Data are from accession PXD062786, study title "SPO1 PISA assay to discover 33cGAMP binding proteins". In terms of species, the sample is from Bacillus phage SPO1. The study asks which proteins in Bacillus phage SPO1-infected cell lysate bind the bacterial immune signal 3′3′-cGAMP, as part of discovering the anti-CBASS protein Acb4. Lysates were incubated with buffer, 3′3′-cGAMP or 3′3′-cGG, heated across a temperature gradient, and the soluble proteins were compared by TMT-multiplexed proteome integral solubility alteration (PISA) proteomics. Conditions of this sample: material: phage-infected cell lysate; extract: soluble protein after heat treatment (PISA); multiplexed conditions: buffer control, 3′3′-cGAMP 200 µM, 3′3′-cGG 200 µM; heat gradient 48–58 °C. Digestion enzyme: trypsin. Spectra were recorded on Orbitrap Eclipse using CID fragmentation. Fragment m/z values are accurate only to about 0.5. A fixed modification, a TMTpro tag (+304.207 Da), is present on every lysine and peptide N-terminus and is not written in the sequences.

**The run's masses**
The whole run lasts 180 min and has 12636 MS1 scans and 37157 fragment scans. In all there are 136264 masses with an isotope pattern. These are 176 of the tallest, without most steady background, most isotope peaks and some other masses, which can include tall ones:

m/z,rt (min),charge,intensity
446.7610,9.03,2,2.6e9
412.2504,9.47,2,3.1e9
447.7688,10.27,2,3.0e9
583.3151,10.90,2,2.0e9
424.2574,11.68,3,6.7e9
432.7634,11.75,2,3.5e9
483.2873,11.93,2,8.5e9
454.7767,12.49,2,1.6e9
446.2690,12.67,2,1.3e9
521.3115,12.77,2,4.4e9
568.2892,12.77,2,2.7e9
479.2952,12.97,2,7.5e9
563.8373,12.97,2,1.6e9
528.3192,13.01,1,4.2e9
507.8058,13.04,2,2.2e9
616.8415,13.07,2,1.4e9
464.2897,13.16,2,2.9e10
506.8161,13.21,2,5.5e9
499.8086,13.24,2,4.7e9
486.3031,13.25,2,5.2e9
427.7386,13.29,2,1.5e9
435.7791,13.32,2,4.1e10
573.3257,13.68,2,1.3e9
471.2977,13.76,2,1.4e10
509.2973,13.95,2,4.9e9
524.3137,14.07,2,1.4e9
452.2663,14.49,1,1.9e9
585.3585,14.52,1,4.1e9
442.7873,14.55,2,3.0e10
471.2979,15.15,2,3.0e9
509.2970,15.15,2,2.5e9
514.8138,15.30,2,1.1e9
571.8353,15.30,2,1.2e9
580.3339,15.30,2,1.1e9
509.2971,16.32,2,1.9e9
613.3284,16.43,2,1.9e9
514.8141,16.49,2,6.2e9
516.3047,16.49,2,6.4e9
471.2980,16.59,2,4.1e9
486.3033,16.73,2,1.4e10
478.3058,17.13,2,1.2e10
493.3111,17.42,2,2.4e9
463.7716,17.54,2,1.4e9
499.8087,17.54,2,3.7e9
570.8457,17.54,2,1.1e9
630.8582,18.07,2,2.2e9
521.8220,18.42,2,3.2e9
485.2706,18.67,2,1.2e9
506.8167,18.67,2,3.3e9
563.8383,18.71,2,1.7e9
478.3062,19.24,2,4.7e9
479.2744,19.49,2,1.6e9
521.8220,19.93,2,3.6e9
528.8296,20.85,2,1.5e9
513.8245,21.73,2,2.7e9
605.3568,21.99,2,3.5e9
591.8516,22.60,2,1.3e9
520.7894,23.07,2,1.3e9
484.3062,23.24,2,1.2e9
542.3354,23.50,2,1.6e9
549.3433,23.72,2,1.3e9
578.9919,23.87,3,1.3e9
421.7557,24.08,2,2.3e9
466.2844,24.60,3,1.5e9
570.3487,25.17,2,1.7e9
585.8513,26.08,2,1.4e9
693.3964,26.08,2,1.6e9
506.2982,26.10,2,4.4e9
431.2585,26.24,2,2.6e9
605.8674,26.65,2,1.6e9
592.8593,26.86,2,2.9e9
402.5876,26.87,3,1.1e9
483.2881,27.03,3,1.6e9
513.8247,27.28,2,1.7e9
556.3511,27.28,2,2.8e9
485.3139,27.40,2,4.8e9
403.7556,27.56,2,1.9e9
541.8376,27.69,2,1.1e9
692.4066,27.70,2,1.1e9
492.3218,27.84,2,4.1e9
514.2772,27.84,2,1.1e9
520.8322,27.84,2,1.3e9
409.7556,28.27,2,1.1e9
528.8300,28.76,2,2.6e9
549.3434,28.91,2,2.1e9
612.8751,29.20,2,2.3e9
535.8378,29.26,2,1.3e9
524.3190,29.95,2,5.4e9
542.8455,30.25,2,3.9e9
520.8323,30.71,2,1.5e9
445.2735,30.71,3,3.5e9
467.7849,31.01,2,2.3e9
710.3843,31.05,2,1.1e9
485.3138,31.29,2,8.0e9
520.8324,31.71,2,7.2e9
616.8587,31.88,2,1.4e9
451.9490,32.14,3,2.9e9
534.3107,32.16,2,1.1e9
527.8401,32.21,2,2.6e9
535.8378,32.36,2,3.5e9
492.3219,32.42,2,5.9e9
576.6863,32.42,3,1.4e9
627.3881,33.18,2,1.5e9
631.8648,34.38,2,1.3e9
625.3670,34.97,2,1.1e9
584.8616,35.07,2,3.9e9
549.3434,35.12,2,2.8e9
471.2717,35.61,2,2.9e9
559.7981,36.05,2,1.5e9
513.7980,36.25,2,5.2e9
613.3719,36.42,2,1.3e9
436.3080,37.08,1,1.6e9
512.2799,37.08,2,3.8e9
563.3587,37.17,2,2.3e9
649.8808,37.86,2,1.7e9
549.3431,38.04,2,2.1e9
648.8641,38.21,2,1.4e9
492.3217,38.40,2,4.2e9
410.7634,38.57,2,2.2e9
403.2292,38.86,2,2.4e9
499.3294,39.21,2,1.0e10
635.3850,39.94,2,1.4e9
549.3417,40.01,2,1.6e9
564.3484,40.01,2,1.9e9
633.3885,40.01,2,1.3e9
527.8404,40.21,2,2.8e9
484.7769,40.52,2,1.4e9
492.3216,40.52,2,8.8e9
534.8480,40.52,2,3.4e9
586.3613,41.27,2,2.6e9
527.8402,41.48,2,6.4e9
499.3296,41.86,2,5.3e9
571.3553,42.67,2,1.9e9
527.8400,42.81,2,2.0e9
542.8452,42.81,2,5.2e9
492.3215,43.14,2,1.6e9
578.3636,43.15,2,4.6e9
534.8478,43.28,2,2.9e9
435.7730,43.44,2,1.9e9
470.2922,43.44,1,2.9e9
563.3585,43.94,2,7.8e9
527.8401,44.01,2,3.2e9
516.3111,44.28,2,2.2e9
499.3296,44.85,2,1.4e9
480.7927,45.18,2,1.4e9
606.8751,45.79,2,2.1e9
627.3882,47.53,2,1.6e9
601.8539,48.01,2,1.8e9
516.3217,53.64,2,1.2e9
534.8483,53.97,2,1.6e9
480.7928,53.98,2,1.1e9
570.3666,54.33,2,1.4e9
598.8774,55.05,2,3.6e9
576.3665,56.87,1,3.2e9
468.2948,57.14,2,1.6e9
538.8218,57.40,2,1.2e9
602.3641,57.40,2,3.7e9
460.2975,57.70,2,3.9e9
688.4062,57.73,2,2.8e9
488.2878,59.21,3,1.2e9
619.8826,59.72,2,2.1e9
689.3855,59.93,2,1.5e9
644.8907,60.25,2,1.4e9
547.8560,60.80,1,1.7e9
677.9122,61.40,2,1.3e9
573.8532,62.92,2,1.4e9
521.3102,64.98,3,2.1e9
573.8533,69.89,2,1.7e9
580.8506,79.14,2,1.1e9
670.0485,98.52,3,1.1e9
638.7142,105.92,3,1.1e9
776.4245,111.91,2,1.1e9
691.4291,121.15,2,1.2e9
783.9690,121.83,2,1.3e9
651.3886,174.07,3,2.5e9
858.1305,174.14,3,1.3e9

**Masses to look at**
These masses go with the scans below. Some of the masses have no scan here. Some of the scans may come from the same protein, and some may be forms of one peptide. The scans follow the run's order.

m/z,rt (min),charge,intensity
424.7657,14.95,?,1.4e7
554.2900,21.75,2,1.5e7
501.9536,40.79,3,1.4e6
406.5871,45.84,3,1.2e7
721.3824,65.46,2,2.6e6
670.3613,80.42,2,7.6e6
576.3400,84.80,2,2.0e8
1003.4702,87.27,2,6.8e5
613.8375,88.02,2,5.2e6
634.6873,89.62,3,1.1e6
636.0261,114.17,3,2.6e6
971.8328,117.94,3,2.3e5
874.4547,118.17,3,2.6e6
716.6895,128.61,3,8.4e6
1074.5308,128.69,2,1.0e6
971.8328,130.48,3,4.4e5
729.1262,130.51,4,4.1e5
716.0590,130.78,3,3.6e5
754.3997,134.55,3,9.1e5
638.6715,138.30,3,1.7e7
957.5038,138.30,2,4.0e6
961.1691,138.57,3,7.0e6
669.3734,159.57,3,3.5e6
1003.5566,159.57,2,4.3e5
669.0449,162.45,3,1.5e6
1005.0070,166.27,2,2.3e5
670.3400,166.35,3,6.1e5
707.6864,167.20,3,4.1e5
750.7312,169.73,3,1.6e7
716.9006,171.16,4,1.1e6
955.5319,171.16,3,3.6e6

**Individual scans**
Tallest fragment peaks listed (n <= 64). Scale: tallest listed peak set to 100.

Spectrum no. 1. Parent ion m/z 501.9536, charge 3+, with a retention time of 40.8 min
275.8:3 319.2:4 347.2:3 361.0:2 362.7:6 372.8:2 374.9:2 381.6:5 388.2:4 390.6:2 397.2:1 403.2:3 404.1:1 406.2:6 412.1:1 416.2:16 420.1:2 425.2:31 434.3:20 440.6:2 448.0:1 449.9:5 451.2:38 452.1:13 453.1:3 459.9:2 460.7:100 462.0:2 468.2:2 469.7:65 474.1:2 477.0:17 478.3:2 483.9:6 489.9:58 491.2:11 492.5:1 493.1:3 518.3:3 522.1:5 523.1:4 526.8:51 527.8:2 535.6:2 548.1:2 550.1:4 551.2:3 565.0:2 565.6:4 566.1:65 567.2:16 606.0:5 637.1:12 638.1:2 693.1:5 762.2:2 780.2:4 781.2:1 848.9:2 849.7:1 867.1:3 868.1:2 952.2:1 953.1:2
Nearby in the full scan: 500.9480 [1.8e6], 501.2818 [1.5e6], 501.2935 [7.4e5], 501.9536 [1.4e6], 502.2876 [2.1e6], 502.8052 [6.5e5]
Annotated peaks: 451.2 (y1 +K), 566.1 (y2 +D), 637.1 (y3 +A), 362.7 (y4++ +S), 493.1 (b2 +TS), 693.1 (b4 +IS), 347.2 (b4++), 780.2 (b5 +S), 867.1 (b6 +S), 434.3 (b6++), 469.7 (b7++ +A), 526.8 (b8++ +D), 425.2 (b6-H2O++), 460.7 (b7-H2O++), 452.1 (y1 isotope), 567.2 (y2 isotope), 638.1 (y3 isotope), 781.2 (b5 isotope), 868.1 (b6 isotope)
Sequences that fit:
1. TSISSSADK, probability 0.99

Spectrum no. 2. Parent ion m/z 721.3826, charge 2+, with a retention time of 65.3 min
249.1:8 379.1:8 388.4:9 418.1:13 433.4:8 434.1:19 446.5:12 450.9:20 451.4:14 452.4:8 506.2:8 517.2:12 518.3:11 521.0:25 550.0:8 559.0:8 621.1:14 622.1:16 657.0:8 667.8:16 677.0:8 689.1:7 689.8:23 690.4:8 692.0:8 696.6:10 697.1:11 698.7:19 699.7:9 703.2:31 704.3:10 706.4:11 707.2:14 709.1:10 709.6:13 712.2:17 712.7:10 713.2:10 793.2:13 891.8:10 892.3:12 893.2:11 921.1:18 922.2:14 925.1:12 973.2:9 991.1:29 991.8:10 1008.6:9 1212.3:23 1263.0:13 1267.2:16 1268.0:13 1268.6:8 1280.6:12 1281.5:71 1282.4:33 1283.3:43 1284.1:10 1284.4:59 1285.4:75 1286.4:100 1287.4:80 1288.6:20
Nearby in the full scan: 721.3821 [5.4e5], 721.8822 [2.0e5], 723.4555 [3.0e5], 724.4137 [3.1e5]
Annotated peaks: 450.9 (y3 +FER), 550.0 (y4 +V), 921.1 (y8), 521.0 (b2 +SE), 793.2 (b5 +ASN), 892.3 (b6 +V), 991.1 (b7 +V), 1267.2 (b9 +FE), 973.2 (b7-H2O), 712.2 (prec-H2O++), 1268.0 (b9 isotope)
Sequences that fit:
1. SEASNVVFER, probability 0.90

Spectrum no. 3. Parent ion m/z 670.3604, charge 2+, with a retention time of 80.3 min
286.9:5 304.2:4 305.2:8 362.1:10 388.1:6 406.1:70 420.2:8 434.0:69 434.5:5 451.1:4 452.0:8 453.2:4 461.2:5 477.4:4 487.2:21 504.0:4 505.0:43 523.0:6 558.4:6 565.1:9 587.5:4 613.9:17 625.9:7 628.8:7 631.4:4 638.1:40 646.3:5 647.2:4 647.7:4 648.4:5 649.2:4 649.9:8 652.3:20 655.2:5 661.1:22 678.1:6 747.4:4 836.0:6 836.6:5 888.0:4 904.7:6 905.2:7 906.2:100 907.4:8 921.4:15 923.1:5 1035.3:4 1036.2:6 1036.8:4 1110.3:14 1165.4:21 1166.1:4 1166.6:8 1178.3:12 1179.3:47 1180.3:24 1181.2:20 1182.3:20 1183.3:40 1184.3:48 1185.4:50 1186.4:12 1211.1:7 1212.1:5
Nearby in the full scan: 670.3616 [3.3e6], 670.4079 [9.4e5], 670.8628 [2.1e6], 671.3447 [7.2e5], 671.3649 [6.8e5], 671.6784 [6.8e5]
Annotated peaks: 304.2 (y2 +ER), 504.0 (y4 +SI), 906.2 (y8), 434.0 (b1 +E), 678.1 (b3 +PF), 1165.4 (b8), 286.9 (y2-NH3), 487.2 (y4-NH3), 905.2 (b6-H2O), 406.1 (a1), 661.1 (prec-H2O++), 907.4 (y8 isotope)
Sequences that fit:
1. EPFSASIER, probability 0.90

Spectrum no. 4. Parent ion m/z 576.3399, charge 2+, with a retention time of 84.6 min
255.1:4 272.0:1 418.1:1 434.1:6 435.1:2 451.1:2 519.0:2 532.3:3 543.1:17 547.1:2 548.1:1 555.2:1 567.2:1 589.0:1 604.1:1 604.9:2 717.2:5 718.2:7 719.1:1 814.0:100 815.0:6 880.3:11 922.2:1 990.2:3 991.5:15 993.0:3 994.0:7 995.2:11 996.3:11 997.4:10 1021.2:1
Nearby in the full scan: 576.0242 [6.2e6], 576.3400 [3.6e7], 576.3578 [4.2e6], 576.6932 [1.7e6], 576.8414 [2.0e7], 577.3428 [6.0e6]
Annotated peaks: 272.0 (y2 +PR), 435.1 (y3 +Y), 718.2 (y6 +LGI), 434.1 (b1 +E), 547.1 (b2 +L), 717.2 (b4 +GI), 880.3 (b5 +Y), 255.1 (y2-NH3), 719.1 (y6 isotope)
Sequences that fit:
1. ELGIYPR, probability 0.90

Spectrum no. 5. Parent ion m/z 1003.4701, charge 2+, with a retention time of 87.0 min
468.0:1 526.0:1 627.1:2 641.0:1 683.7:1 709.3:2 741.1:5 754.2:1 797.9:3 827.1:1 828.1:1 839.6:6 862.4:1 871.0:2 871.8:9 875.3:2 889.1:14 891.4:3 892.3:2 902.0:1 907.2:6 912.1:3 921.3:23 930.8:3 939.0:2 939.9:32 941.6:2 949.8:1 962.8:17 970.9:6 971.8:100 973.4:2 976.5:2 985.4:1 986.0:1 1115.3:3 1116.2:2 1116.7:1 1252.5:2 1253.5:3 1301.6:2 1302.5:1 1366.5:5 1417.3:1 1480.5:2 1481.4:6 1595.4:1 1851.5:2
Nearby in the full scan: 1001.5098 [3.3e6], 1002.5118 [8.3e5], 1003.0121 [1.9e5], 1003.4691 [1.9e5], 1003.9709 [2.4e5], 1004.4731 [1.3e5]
Annotated peaks: 641.0 (y6), 891.4 (y8 +HI), 1115.3 (b7), 1252.5 (b8 +H), 1480.5 (b10 +ID), 797.9 (b12++ +GG), 892.3 (y8 isotope), 1116.2 (b7 isotope)
Sequences that fit:
1. YM[Oxidation]TGQTLHIDGGM[Dioxidation]VM, probability 0.25
2. YM[Oxidation]TGQTLHIDGGMVM[Dioxidation], probability 0.10

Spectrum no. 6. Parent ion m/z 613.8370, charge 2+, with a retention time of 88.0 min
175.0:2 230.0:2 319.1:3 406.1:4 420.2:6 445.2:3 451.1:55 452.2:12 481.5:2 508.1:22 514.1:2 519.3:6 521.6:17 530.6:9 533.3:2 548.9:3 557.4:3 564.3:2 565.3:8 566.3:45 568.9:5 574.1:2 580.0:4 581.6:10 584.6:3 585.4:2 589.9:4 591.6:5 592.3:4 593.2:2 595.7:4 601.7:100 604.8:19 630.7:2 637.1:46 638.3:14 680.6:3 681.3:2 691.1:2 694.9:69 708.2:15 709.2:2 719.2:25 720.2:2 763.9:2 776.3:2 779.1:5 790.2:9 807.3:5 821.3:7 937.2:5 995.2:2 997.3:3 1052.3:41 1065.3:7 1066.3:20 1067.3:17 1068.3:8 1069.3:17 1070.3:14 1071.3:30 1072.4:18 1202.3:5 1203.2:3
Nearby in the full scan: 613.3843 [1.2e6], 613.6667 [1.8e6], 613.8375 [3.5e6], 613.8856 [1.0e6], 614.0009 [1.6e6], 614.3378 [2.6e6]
Annotated peaks: 175.0 (y1 +R), 508.1 (y4 +AFD), 637.1 (y5 +E), 319.1 (y5++), 708.2 (y6 +A), 821.3 (y7 +I), 406.1 (b1 +T), 519.3 (b2 +I), 719.2 (b4 +AE), 790.2 (b5 +A), 937.2 (b6 +F), 1052.3 (b7 +D), 604.8 (prec-H2O++), 638.3 (y5 isotope), 709.2 (y6 isotope), 720.2 (b4 isotope)
Sequences that fit:
1. TIAEAFDR, probability 0.99

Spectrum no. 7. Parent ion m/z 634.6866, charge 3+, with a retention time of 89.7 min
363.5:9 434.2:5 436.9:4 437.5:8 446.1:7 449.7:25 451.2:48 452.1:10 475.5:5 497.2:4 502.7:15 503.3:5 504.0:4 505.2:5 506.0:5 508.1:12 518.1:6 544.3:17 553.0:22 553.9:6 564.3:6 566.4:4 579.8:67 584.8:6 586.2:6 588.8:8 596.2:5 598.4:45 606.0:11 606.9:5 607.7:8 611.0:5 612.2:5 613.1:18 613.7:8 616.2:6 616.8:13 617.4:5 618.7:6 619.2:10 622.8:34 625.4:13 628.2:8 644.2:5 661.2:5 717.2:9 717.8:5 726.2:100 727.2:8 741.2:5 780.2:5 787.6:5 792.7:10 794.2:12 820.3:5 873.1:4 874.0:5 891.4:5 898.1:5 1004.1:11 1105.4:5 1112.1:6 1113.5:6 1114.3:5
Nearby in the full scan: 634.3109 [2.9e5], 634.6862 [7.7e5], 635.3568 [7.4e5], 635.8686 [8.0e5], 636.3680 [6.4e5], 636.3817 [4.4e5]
Annotated peaks: 451.2 (y1 +K), 598.4 (y2 +M[Oxidation]), 726.2 (y3 +Q), 363.5 (y3++), 449.7 (y5++ +TA), 613.1 (y8++ +TLL), 891.4 (b6), 446.1 (b6++), 502.7 (b7++ +L), 1105.4 (b8 +T), 553.0 (b8++), 588.8 (b9++ +A), 434.2 (y1-NH3), 544.3 (b8-H2O++), 579.8 (b9-H2O++), 717.2 (b11-H2O++), 452.1 (y1 isotope), 727.2 (y3 isotope)
Sequences that fit:
1. GEEGTLLTAQM[Oxidation]K, probability 0.99

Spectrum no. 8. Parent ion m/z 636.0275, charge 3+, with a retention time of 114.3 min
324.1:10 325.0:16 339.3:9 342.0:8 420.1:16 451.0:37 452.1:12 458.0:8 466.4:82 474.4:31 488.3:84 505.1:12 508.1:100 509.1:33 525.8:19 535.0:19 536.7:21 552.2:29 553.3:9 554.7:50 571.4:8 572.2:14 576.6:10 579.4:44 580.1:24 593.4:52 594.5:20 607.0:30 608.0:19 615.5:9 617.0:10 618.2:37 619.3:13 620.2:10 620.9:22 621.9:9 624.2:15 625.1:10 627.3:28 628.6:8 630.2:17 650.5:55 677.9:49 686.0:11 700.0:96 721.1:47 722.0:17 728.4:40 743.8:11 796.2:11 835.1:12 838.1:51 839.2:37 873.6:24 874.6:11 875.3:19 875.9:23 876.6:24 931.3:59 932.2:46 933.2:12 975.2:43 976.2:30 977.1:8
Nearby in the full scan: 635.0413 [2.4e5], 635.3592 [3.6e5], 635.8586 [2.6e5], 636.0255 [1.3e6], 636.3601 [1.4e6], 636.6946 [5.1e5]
Annotated peaks: 451.0 (y1 +K), 508.1 (y2 +G), 607.0 (y3 +V), 721.1 (y4 +N), 931.3 (y6 +PL), 466.4 (y6++), 743.8 (y11++), 838.1 (b5), 975.2 (b6 +H), 488.3 (b6++), 536.7 (b7++ +P), 593.4 (b8++ +L), 650.5 (b9++ +N), 700.0 (b10++ +V), 728.4 (b11++ +G), 628.6 (y9-NH3++), 452.1 (y1 isotope), 509.1 (y2 isotope), 722.0 (y4 isotope), 976.2 (b6 isotope)
Sequences that fit:
1. DVDGFHPLNVGK, probability 0.99

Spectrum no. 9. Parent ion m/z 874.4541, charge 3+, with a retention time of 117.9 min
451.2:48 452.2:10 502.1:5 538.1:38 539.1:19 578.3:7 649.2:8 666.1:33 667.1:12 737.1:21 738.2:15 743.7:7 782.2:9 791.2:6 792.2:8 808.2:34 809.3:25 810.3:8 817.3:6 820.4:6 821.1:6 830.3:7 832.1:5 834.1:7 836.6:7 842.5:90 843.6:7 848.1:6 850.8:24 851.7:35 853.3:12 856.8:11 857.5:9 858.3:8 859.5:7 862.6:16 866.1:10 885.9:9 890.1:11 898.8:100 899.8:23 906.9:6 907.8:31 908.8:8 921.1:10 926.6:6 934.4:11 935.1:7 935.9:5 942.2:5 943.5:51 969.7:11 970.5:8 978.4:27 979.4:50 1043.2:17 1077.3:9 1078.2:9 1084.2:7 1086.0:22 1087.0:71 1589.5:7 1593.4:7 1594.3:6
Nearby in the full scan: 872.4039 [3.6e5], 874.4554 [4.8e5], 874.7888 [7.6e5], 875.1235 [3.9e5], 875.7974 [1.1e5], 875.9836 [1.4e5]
Annotated peaks: 451.2 (y1 +K), 538.1 (y2 +S), 666.1 (y3 +Q), 737.1 (y4 +A), 808.2 (y5 +A), 850.8 (b13++), 907.8 (b14++ +I), 943.5 (b15++ +A), 978.4 (b16++ +A), 1086.0 (b18++ +QS), 649.2 (y3-NH3), 921.1 (y15++ or y6), 452.2 (y1 isotope), 667.1 (y3 isotope)
Sequences that fit:
1. DLFTSTNAEDSNTIAAQSK, probability 0.90

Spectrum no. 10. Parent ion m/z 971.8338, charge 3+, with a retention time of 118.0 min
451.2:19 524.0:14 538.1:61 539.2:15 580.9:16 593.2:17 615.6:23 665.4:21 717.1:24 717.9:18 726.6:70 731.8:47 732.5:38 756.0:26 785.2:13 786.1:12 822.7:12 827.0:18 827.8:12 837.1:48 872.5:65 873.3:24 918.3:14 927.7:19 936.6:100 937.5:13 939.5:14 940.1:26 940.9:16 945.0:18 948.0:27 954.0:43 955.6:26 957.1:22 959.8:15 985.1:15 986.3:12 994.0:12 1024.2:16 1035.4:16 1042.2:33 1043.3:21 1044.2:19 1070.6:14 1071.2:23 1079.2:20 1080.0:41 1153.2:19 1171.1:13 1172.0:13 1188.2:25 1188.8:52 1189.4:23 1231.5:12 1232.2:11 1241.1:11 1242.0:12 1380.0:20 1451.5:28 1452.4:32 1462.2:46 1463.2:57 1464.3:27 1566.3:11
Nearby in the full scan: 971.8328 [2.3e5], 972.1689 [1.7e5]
Annotated peaks: 451.2 (y1 +K), 538.1 (y2 +S), 756.0 (y3 +W[Dioxidation]), 827.0 (y4 +A), 985.1 (y6 +GT), 1042.2 (y7 +G), 1451.5 (y11), 726.6 (y11++), 785.2 (b4), 524.0 (b6++ +YV), 580.9 (b7++ +N), 1462.2 (b10 +SVD), 731.8 (b10++), 837.1 (b12++ +PL), 872.5 (b13++ +A), 936.6 (b14++ +Q), 1079.2 (b18++), 1188.8 (b19++ +W[Dioxidation]), 1024.2 (y7-H2O), 1153.2 (y8-NH3), 1232.2 (b20++ or y20-NH3++), 539.2 (y2 isotope), 986.3 (y6 isotope), 1043.3 (y7 isotope), 1452.4 (y11 isotope)
Sequences that fit:
1. EDHVYVNSVDPLAQGGTAW[Dioxidation]SK, probability 0.90

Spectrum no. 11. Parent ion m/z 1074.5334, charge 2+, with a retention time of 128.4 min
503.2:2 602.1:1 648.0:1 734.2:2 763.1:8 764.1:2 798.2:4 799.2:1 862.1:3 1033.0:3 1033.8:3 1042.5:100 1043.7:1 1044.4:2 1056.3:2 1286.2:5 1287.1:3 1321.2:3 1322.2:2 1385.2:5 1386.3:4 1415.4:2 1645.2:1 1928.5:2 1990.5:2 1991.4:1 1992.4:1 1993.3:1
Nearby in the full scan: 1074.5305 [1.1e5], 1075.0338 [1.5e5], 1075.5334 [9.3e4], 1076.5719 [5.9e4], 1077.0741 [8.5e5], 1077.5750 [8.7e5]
Annotated peaks: 602.1 (y6), 862.1 (y8 +M[Oxidation]I), 1385.2 (y13), 648.0 (b4), 763.1 (b5 +D), 1286.2 (b10), 1415.4 (b11-H2O), 764.1 (b5 isotope), 1287.1 (b10 isotope), 1386.3 (y13 isotope)
Sequences that fit:
1. SQGADSSSFDM[Oxidation]IVASGLR, probability 0.90

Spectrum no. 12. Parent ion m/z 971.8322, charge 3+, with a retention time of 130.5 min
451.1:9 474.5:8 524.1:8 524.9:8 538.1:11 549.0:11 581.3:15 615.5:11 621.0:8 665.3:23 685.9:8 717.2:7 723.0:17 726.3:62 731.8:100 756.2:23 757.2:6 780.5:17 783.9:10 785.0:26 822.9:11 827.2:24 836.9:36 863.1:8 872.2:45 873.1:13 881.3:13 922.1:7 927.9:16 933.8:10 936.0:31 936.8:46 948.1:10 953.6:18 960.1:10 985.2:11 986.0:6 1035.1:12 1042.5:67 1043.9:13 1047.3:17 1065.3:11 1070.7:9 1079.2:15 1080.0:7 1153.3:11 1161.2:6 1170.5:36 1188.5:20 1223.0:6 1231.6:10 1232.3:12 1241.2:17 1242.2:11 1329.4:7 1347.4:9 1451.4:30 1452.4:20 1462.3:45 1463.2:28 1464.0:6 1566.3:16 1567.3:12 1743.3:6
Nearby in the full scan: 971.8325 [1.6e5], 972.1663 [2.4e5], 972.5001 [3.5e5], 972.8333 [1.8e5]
Same precursor as scan 10, but 13 min later. The peaks in common include scan 10's y1, y2, y3, y4, y6, y7, y11 and y11++.
Annotated peaks: 451.1 (y1 +K), 538.1 (y2 +S), 756.2 (y3 +W[Dioxidation]), 827.2 (y4 +A), 985.2 (y6 +GT), 1042.5 (y7 +G), 1170.5 (y8 +Q), 1241.2 (y9 +A), 621.0 (y9++), 1451.4 (y11 +PL), 726.3 (y11++), 783.9 (y12++ +D), 933.8 (y15++ +NSV), 1065.3 (y17++ +YV), 549.0 (b2 +ED), 685.9 (b3 +H), 785.0 (b4 +V), 948.1 (b5 +Y), 474.5 (b5++), 1047.3 (b6 +V), 524.1 (b6++), 1161.2 (b7 +N), 581.3 (b7++), 1347.4 (b9 +SV), 1462.3 (b10 +D), 731.8 (b10++), 780.5 (b11++ +P), 836.9 (b12++ +L), 872.2 (b13++ +A), 936.8 (b14++ +Q), 1043.9 (b17++ +GGT), 1079.2 (b18++ +A), 1188.5 (b19++ +W[Dioxidation]), 1153.3 (y8-NH3), 717.2 (y11-H2O++), 1329.4 (b9-H2O), 863.1 (b13-H2O++), 1223.0 (b20-H2O++), 986.0 (y6 isotope), 1242.2 (y9 isotope), 1452.4 (y11 isotope), 1463.2 (b10 isotope)
Sequences that fit:
1. EDHVYVNSVDPLAQGGTAW[Dioxidation]SK, probability 0.90

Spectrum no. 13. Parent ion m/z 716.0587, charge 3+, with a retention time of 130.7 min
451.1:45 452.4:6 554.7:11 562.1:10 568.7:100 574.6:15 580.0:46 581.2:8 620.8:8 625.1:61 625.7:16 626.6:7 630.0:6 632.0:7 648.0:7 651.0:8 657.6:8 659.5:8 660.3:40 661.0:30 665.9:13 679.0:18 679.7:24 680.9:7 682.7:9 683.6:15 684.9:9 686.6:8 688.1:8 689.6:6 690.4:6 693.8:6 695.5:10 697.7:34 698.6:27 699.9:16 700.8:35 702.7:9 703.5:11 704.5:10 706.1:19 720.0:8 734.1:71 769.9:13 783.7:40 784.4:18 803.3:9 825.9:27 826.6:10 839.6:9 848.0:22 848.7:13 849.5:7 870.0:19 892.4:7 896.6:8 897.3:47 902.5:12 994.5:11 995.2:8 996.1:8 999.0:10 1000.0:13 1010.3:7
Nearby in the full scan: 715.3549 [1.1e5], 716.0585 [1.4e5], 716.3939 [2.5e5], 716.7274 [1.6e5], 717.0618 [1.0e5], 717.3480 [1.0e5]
Annotated peaks: 451.1 (y1 +K), 580.0 (y2 +E), 679.0 (y3 +V), 897.3 (y5 +AF), 1010.3 (y6 +I), 568.7 (b7++), 625.1 (b8++ +I), 734.1 (b10++ +AF), 783.7 (b11++ +V), 562.1 (y2-H2O), 581.2 (y2 isotope)
Sequences that fit:
1. SYLSDEHIAFVEK, probability 0.99

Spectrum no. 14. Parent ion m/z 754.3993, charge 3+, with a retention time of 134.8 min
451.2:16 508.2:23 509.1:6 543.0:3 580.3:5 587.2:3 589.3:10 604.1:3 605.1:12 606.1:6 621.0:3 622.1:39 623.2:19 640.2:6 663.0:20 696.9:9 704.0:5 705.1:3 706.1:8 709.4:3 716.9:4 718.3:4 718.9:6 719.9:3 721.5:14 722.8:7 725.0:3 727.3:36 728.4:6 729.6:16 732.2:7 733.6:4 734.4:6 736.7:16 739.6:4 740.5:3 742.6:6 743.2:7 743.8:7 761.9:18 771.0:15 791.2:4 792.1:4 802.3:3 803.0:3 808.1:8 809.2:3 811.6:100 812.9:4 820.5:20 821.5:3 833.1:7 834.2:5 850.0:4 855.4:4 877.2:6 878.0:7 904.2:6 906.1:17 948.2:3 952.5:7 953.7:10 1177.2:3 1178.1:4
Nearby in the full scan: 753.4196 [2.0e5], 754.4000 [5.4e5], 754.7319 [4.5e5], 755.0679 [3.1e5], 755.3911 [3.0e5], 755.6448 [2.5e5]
Annotated peaks: 451.2 (y1 +K), 508.2 (y2 +G), 622.1 (y3 +N), 808.1 (y5 +SV), 589.3 (b8++), 663.0 (b9++ +F), 727.3 (b10++ +E), 820.5 (b12++ +SV), 906.1 (b14++ +NG), 605.1 (y3-NH3), 761.9 (b11-H2O++), 811.6 (b12-H2O++), 706.1 (y10-NH3++ or y10-H2O++), 771.0 (b11++ or y11++), 509.1 (y2 isotope), 623.2 (y3 isotope), 809.2 (y5 isotope)
Sequences that fit:
1. SLTNIDNDFESVNGK, probability 0.99

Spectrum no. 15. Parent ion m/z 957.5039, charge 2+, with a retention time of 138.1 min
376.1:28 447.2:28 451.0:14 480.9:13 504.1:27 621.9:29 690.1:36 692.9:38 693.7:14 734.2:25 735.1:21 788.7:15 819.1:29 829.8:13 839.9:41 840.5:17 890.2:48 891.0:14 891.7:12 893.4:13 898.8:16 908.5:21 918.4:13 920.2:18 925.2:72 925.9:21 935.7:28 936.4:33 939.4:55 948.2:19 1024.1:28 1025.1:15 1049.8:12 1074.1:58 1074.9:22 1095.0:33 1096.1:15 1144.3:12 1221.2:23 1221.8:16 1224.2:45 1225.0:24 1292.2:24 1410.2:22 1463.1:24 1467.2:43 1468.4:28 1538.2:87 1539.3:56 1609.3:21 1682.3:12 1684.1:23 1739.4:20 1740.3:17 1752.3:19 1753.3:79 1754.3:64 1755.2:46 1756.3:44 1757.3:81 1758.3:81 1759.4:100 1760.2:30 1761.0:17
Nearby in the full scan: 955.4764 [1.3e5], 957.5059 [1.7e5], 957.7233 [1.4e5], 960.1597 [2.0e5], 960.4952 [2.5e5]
Annotated peaks: 451.0 (y3 +LYR), 621.9 (y5 +GN), 692.9 (y6 +A), 1024.1 (y9 +ALF), 1224.2 (y11 +EA), 1410.2 (y13 +GE), 734.2 (y14++ +G), 376.1 (b1 +A), 447.2 (b2 +A), 504.1 (b3 +G), 690.1 (b5 +GE), 819.1 (b6 +E), 890.2 (b7 +A), 1074.1 (b9 +AL), 1221.2 (b10 +F), 948.2 (prec-H2O++), 1025.1 (y9 isotope)
Sequences that fit:
1. AAGGEEAALFAGNLYR, probability 0.99

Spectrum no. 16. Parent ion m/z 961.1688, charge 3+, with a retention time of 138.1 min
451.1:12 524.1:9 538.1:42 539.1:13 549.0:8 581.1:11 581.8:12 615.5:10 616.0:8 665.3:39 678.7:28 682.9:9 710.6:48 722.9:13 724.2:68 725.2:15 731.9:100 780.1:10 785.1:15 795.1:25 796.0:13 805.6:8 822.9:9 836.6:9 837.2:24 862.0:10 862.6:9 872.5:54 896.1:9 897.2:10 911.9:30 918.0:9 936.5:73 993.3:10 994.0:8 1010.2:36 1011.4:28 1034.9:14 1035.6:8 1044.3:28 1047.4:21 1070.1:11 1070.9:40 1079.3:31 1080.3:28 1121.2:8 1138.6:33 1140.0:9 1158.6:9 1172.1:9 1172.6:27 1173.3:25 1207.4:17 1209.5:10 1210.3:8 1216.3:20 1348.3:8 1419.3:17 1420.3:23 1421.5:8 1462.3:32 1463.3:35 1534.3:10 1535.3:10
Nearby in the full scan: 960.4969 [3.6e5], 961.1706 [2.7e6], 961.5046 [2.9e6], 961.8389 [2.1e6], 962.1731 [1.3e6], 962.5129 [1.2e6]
Relative to scan 12, the neutral mass is about 31.99 Da lighter. Recurring here: that scan's b11++, b12++, b13++, b14++, b17++, b18++, y1 and y2. Shifted by that mass, divided by the ion's charge: scan 12's b19++ to 1172.6, y3 to 724.2, y4 to 795.1, y7 to 1010.2, y8 to 1138.6.
Annotated peaks: 451.1 (y1 +K), 538.1 (y2 +S), 724.2 (y3 +W), 795.1 (y4 +A), 896.1 (y5 +T), 1010.2 (y7 +GG), 1138.6 (y8 +Q), 1209.5 (y9 +A), 710.6 (y11++ +PL), 918.0 (y15++), 549.0 (b2 +ED), 785.1 (b4 +HV), 1047.4 (b6 +YV), 524.1 (b6++), 581.1 (b7++ +N), 1462.3 (b10 +SVD), 731.9 (b10++), 780.1 (b11++ +P), 837.2 (b12++ +L), 872.5 (b13++ +A), 936.5 (b14++ +Q), 994.0 (b16++ +GG), 1044.3 (b17++ +T), 1079.3 (b18++ +A), 1172.6 (b19++ +W), 1121.2 (y8-NH3), 1034.9 (b17-H2O++), 539.1 (y2 isotope), 725.2 (y3 isotope), 796.0 (y4 isotope), 1011.4 (y7 isotope), 1463.3 (b10 isotope)
Sequences that fit:
1. EDHVYVNSVDPLAQGGTAWSK, probability 0.99

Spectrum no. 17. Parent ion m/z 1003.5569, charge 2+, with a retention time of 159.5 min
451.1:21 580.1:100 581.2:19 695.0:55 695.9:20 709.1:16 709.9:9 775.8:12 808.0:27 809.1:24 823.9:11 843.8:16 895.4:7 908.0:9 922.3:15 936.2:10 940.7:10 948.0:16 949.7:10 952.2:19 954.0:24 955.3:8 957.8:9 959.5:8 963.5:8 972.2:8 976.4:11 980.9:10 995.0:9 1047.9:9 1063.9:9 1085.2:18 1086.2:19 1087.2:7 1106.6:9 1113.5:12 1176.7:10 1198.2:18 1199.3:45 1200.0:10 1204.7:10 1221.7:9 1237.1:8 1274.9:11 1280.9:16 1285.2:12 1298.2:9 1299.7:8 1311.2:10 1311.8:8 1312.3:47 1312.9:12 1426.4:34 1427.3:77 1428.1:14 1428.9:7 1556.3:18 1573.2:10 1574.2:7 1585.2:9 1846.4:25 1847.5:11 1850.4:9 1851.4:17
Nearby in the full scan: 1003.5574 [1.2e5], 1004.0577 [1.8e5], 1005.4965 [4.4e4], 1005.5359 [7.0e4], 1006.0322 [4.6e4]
Annotated peaks: 451.1 (y1 +K), 695.0 (y3 +N[Deamidated]E), 808.0 (y4 +L), 1426.4 (y9), 709.1 (b3 +QFE), 1085.2 (b6 +TFQ), 1198.2 (b7 +I), 580.1 (y2 or b2), 695.9 (y3 isotope), 709.9 (b3 isotope)
Sequences that fit:
1. QFETFQILN[Deamidated]EK, probability 0.85

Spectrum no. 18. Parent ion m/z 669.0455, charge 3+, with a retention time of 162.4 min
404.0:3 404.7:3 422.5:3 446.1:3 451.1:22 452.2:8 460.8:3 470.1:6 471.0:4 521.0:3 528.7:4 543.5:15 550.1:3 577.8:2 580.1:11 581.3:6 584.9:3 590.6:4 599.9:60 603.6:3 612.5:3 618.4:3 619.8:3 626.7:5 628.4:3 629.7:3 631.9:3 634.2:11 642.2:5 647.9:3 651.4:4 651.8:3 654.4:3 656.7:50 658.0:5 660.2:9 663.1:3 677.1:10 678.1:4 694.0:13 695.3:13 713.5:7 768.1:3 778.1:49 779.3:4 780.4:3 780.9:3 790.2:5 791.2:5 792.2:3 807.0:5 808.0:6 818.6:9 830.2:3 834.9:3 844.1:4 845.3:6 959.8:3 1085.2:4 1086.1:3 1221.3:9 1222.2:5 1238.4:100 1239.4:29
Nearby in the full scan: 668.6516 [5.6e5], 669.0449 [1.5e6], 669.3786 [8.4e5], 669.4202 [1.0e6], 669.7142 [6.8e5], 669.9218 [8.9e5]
Annotated peaks: 451.1 (y1 +K), 694.0 (y3 +NE), 460.8 (y5++ +IL), 543.5 (b6++), 599.9 (b7++ +I), 656.7 (b8++ +L), 778.1 (b10++ +NE), 677.1 (y3-NH3), 580.1 (y2 or b2), 452.2 (y1 isotope), 678.1 (y3-NH3 isotope)
Sequences that fit:
1. QFETFQILNEK, probability 0.95

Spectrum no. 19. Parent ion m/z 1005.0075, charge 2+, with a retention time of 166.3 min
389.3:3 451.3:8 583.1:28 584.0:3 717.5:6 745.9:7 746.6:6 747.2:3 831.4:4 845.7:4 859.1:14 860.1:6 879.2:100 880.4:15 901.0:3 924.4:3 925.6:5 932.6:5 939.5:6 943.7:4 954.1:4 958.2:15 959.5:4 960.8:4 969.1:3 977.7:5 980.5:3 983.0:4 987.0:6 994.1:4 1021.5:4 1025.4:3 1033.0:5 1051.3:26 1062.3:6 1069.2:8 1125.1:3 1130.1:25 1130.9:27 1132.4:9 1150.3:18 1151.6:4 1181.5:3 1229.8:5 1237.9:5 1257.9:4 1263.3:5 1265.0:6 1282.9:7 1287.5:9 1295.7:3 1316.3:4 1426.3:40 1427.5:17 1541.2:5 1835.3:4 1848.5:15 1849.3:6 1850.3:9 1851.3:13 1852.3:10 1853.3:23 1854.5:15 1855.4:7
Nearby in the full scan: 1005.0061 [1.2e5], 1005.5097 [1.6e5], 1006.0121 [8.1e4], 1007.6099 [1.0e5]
Annotated peaks: 879.2 (y7), 994.1 (y8 +D), 1051.3 (y9 +G), 1150.3 (y10 +V), 1263.3 (y11 +I), 1426.3 (y12 +Y), 583.1 (b2 +YD), 859.1 (b4 +YI), 958.2 (b5 +V), 1316.3 (b8 +GDW), 1132.4 (y10-H2O), 831.4 (a4), 584.0 (b2 isotope), 860.1 (b4 isotope), 1427.5 (y12 isotope)
Sequences that fit:
1. YDYIVGDWGYGQLR, probability 0.99

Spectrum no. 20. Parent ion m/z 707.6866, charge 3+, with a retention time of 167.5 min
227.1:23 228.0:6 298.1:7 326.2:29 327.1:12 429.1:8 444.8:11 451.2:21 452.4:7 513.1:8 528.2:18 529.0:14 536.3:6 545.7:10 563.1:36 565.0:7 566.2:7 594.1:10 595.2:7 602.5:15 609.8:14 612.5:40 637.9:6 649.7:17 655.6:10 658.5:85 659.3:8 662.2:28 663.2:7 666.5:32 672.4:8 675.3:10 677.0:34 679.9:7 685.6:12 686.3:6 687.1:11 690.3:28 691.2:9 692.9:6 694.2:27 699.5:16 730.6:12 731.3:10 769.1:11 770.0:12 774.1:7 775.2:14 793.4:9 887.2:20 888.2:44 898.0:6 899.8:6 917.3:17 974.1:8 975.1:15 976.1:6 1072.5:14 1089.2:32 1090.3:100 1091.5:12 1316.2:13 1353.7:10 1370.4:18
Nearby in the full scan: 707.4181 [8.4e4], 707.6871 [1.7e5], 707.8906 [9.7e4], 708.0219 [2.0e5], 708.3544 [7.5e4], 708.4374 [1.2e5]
Annotated peaks: no assignments
Sequences that fit: no peptide assigned

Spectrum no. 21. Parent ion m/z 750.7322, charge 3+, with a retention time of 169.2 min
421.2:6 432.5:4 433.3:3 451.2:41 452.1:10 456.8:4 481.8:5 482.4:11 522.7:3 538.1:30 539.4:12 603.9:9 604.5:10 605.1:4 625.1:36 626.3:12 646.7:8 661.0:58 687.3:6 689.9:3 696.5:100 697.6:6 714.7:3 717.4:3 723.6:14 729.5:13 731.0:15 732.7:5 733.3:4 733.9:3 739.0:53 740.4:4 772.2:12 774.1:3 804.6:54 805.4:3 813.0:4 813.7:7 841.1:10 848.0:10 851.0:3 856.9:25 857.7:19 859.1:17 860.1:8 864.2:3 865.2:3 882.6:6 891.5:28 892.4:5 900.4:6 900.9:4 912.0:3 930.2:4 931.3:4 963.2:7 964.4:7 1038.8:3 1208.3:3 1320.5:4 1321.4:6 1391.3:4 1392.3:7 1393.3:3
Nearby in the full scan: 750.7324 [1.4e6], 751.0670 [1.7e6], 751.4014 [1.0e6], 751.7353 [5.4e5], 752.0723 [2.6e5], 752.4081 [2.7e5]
Annotated peaks: 451.2 (y1 +K), 538.1 (y2 +S), 625.1 (y3 +S), 772.2 (y4 +M[Oxidation]), 859.1 (y5 +S), 930.2 (y6 +A), 864.2 (b5), 482.4 (b6++ +V), 604.5 (b8++ +DE), 1320.5 (b9 +L), 661.0 (b9++), 696.5 (b10++ +A), 856.9 (b13++ +SM[Oxidation]S), 900.4 (b14++ +S), 841.1 (y5-H2O), 733.3 (b4-H2O), 731.0 (b11-H2O++), 804.6 (b12-H2O++), 848.0 (b13-H2O++), 891.5 (b14-H2O++), 452.1 (y1 isotope), 626.3 (y3 isotope), 860.1 (y5 isotope)
Sequences that fit:
1. DM[Oxidation]LALVDELASM[Oxidation]SSK, probability 0.99

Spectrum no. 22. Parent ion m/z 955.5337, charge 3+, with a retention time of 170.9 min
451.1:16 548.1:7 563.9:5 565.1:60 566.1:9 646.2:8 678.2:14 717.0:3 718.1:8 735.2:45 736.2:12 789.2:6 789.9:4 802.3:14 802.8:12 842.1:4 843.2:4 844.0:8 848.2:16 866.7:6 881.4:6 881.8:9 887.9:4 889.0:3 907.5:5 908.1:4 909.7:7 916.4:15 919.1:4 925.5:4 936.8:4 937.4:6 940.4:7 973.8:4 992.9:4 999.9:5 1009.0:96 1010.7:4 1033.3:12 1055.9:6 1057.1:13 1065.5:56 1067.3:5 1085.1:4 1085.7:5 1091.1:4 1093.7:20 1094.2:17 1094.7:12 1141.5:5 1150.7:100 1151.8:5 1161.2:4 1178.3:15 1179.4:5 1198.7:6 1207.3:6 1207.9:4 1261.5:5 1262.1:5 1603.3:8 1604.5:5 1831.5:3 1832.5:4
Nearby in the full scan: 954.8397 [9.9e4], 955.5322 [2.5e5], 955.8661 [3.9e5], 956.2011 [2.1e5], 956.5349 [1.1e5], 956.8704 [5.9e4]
Annotated peaks: 451.1 (y1 +K), 565.1 (y2 +N), 678.2 (y3 +I), 735.2 (y4 +G), 848.2 (y5 +L), 1033.3 (y7 +NA), 1261.5 (y9 +EV), 844.0 (y13++), 789.2 (b4), 1178.3 (b8), 802.3 (b12++), 866.7 (b13++ +E), 916.4 (b14++ +V), 1009.0 (b16++ +NA), 1065.5 (b17++ +L), 1093.7 (b18++ +G), 1150.7 (b19++ +I), 548.1 (y2-NH3), 718.1 (y4-NH3), 999.9 (b16-H2O++), 1141.5 (b19-H2O++), 566.1 (y2 isotope), 736.2 (y4 isotope), 1179.4 (b8 isotope)
Sequences that fit:
1. ELEITNSSPTNIEVNALGINK, probability 0.99

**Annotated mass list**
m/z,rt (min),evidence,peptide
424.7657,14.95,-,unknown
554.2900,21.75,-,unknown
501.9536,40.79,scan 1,TSISSSADK
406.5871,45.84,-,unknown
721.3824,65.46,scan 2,SEASNVVFER
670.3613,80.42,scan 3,EPFSASIER
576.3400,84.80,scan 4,ELGIYPR
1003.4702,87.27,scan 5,YM[Oxidation]TGQTLHIDGGM[Dioxidation]VM (only a guess)
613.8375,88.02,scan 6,TIAEAFDR
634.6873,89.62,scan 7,GEEGTLLTAQM[Oxidation]K
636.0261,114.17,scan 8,DVDGFHPLNVGK
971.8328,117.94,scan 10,EDHVYVNSVDPLAQGGTAW[Dioxidation]SK
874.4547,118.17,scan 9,DLFTSTNAEDSNTIAAQSK
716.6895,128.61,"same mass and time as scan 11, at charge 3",SQGADSSSFDM[Oxidation]IVASGLR
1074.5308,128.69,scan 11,SQGADSSSFDM[Oxidation]IVASGLR
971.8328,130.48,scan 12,EDHVYVNSVDPLAQGGTAW[Dioxidation]SK
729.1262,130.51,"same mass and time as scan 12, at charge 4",EDHVYVNSVDPLAQGGTAW[Dioxidation]SK
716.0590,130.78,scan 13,SYLSDEHIAFVEK
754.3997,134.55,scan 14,SLTNIDNDFESVNGK
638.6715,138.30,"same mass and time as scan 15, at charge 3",AAGGEEAALFAGNLYR
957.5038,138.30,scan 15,AAGGEEAALFAGNLYR
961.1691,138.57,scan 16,EDHVYVNSVDPLAQGGTAWSK
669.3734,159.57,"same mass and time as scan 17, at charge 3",QFETFQILN[Deamidated]EK
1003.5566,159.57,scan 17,QFETFQILN[Deamidated]EK
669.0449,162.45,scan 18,QFETFQILNEK
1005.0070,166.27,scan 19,YDYIVGDWGYGQLR
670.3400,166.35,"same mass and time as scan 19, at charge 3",YDYIVGDWGYGQLR
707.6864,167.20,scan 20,unknown
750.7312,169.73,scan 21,DM[Oxidation]LALVDELASM[Oxidation]SSK
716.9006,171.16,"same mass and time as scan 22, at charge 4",ELEITNSSPTNIEVNALGINK
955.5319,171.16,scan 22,ELEITNSSPTNIEVNALGINK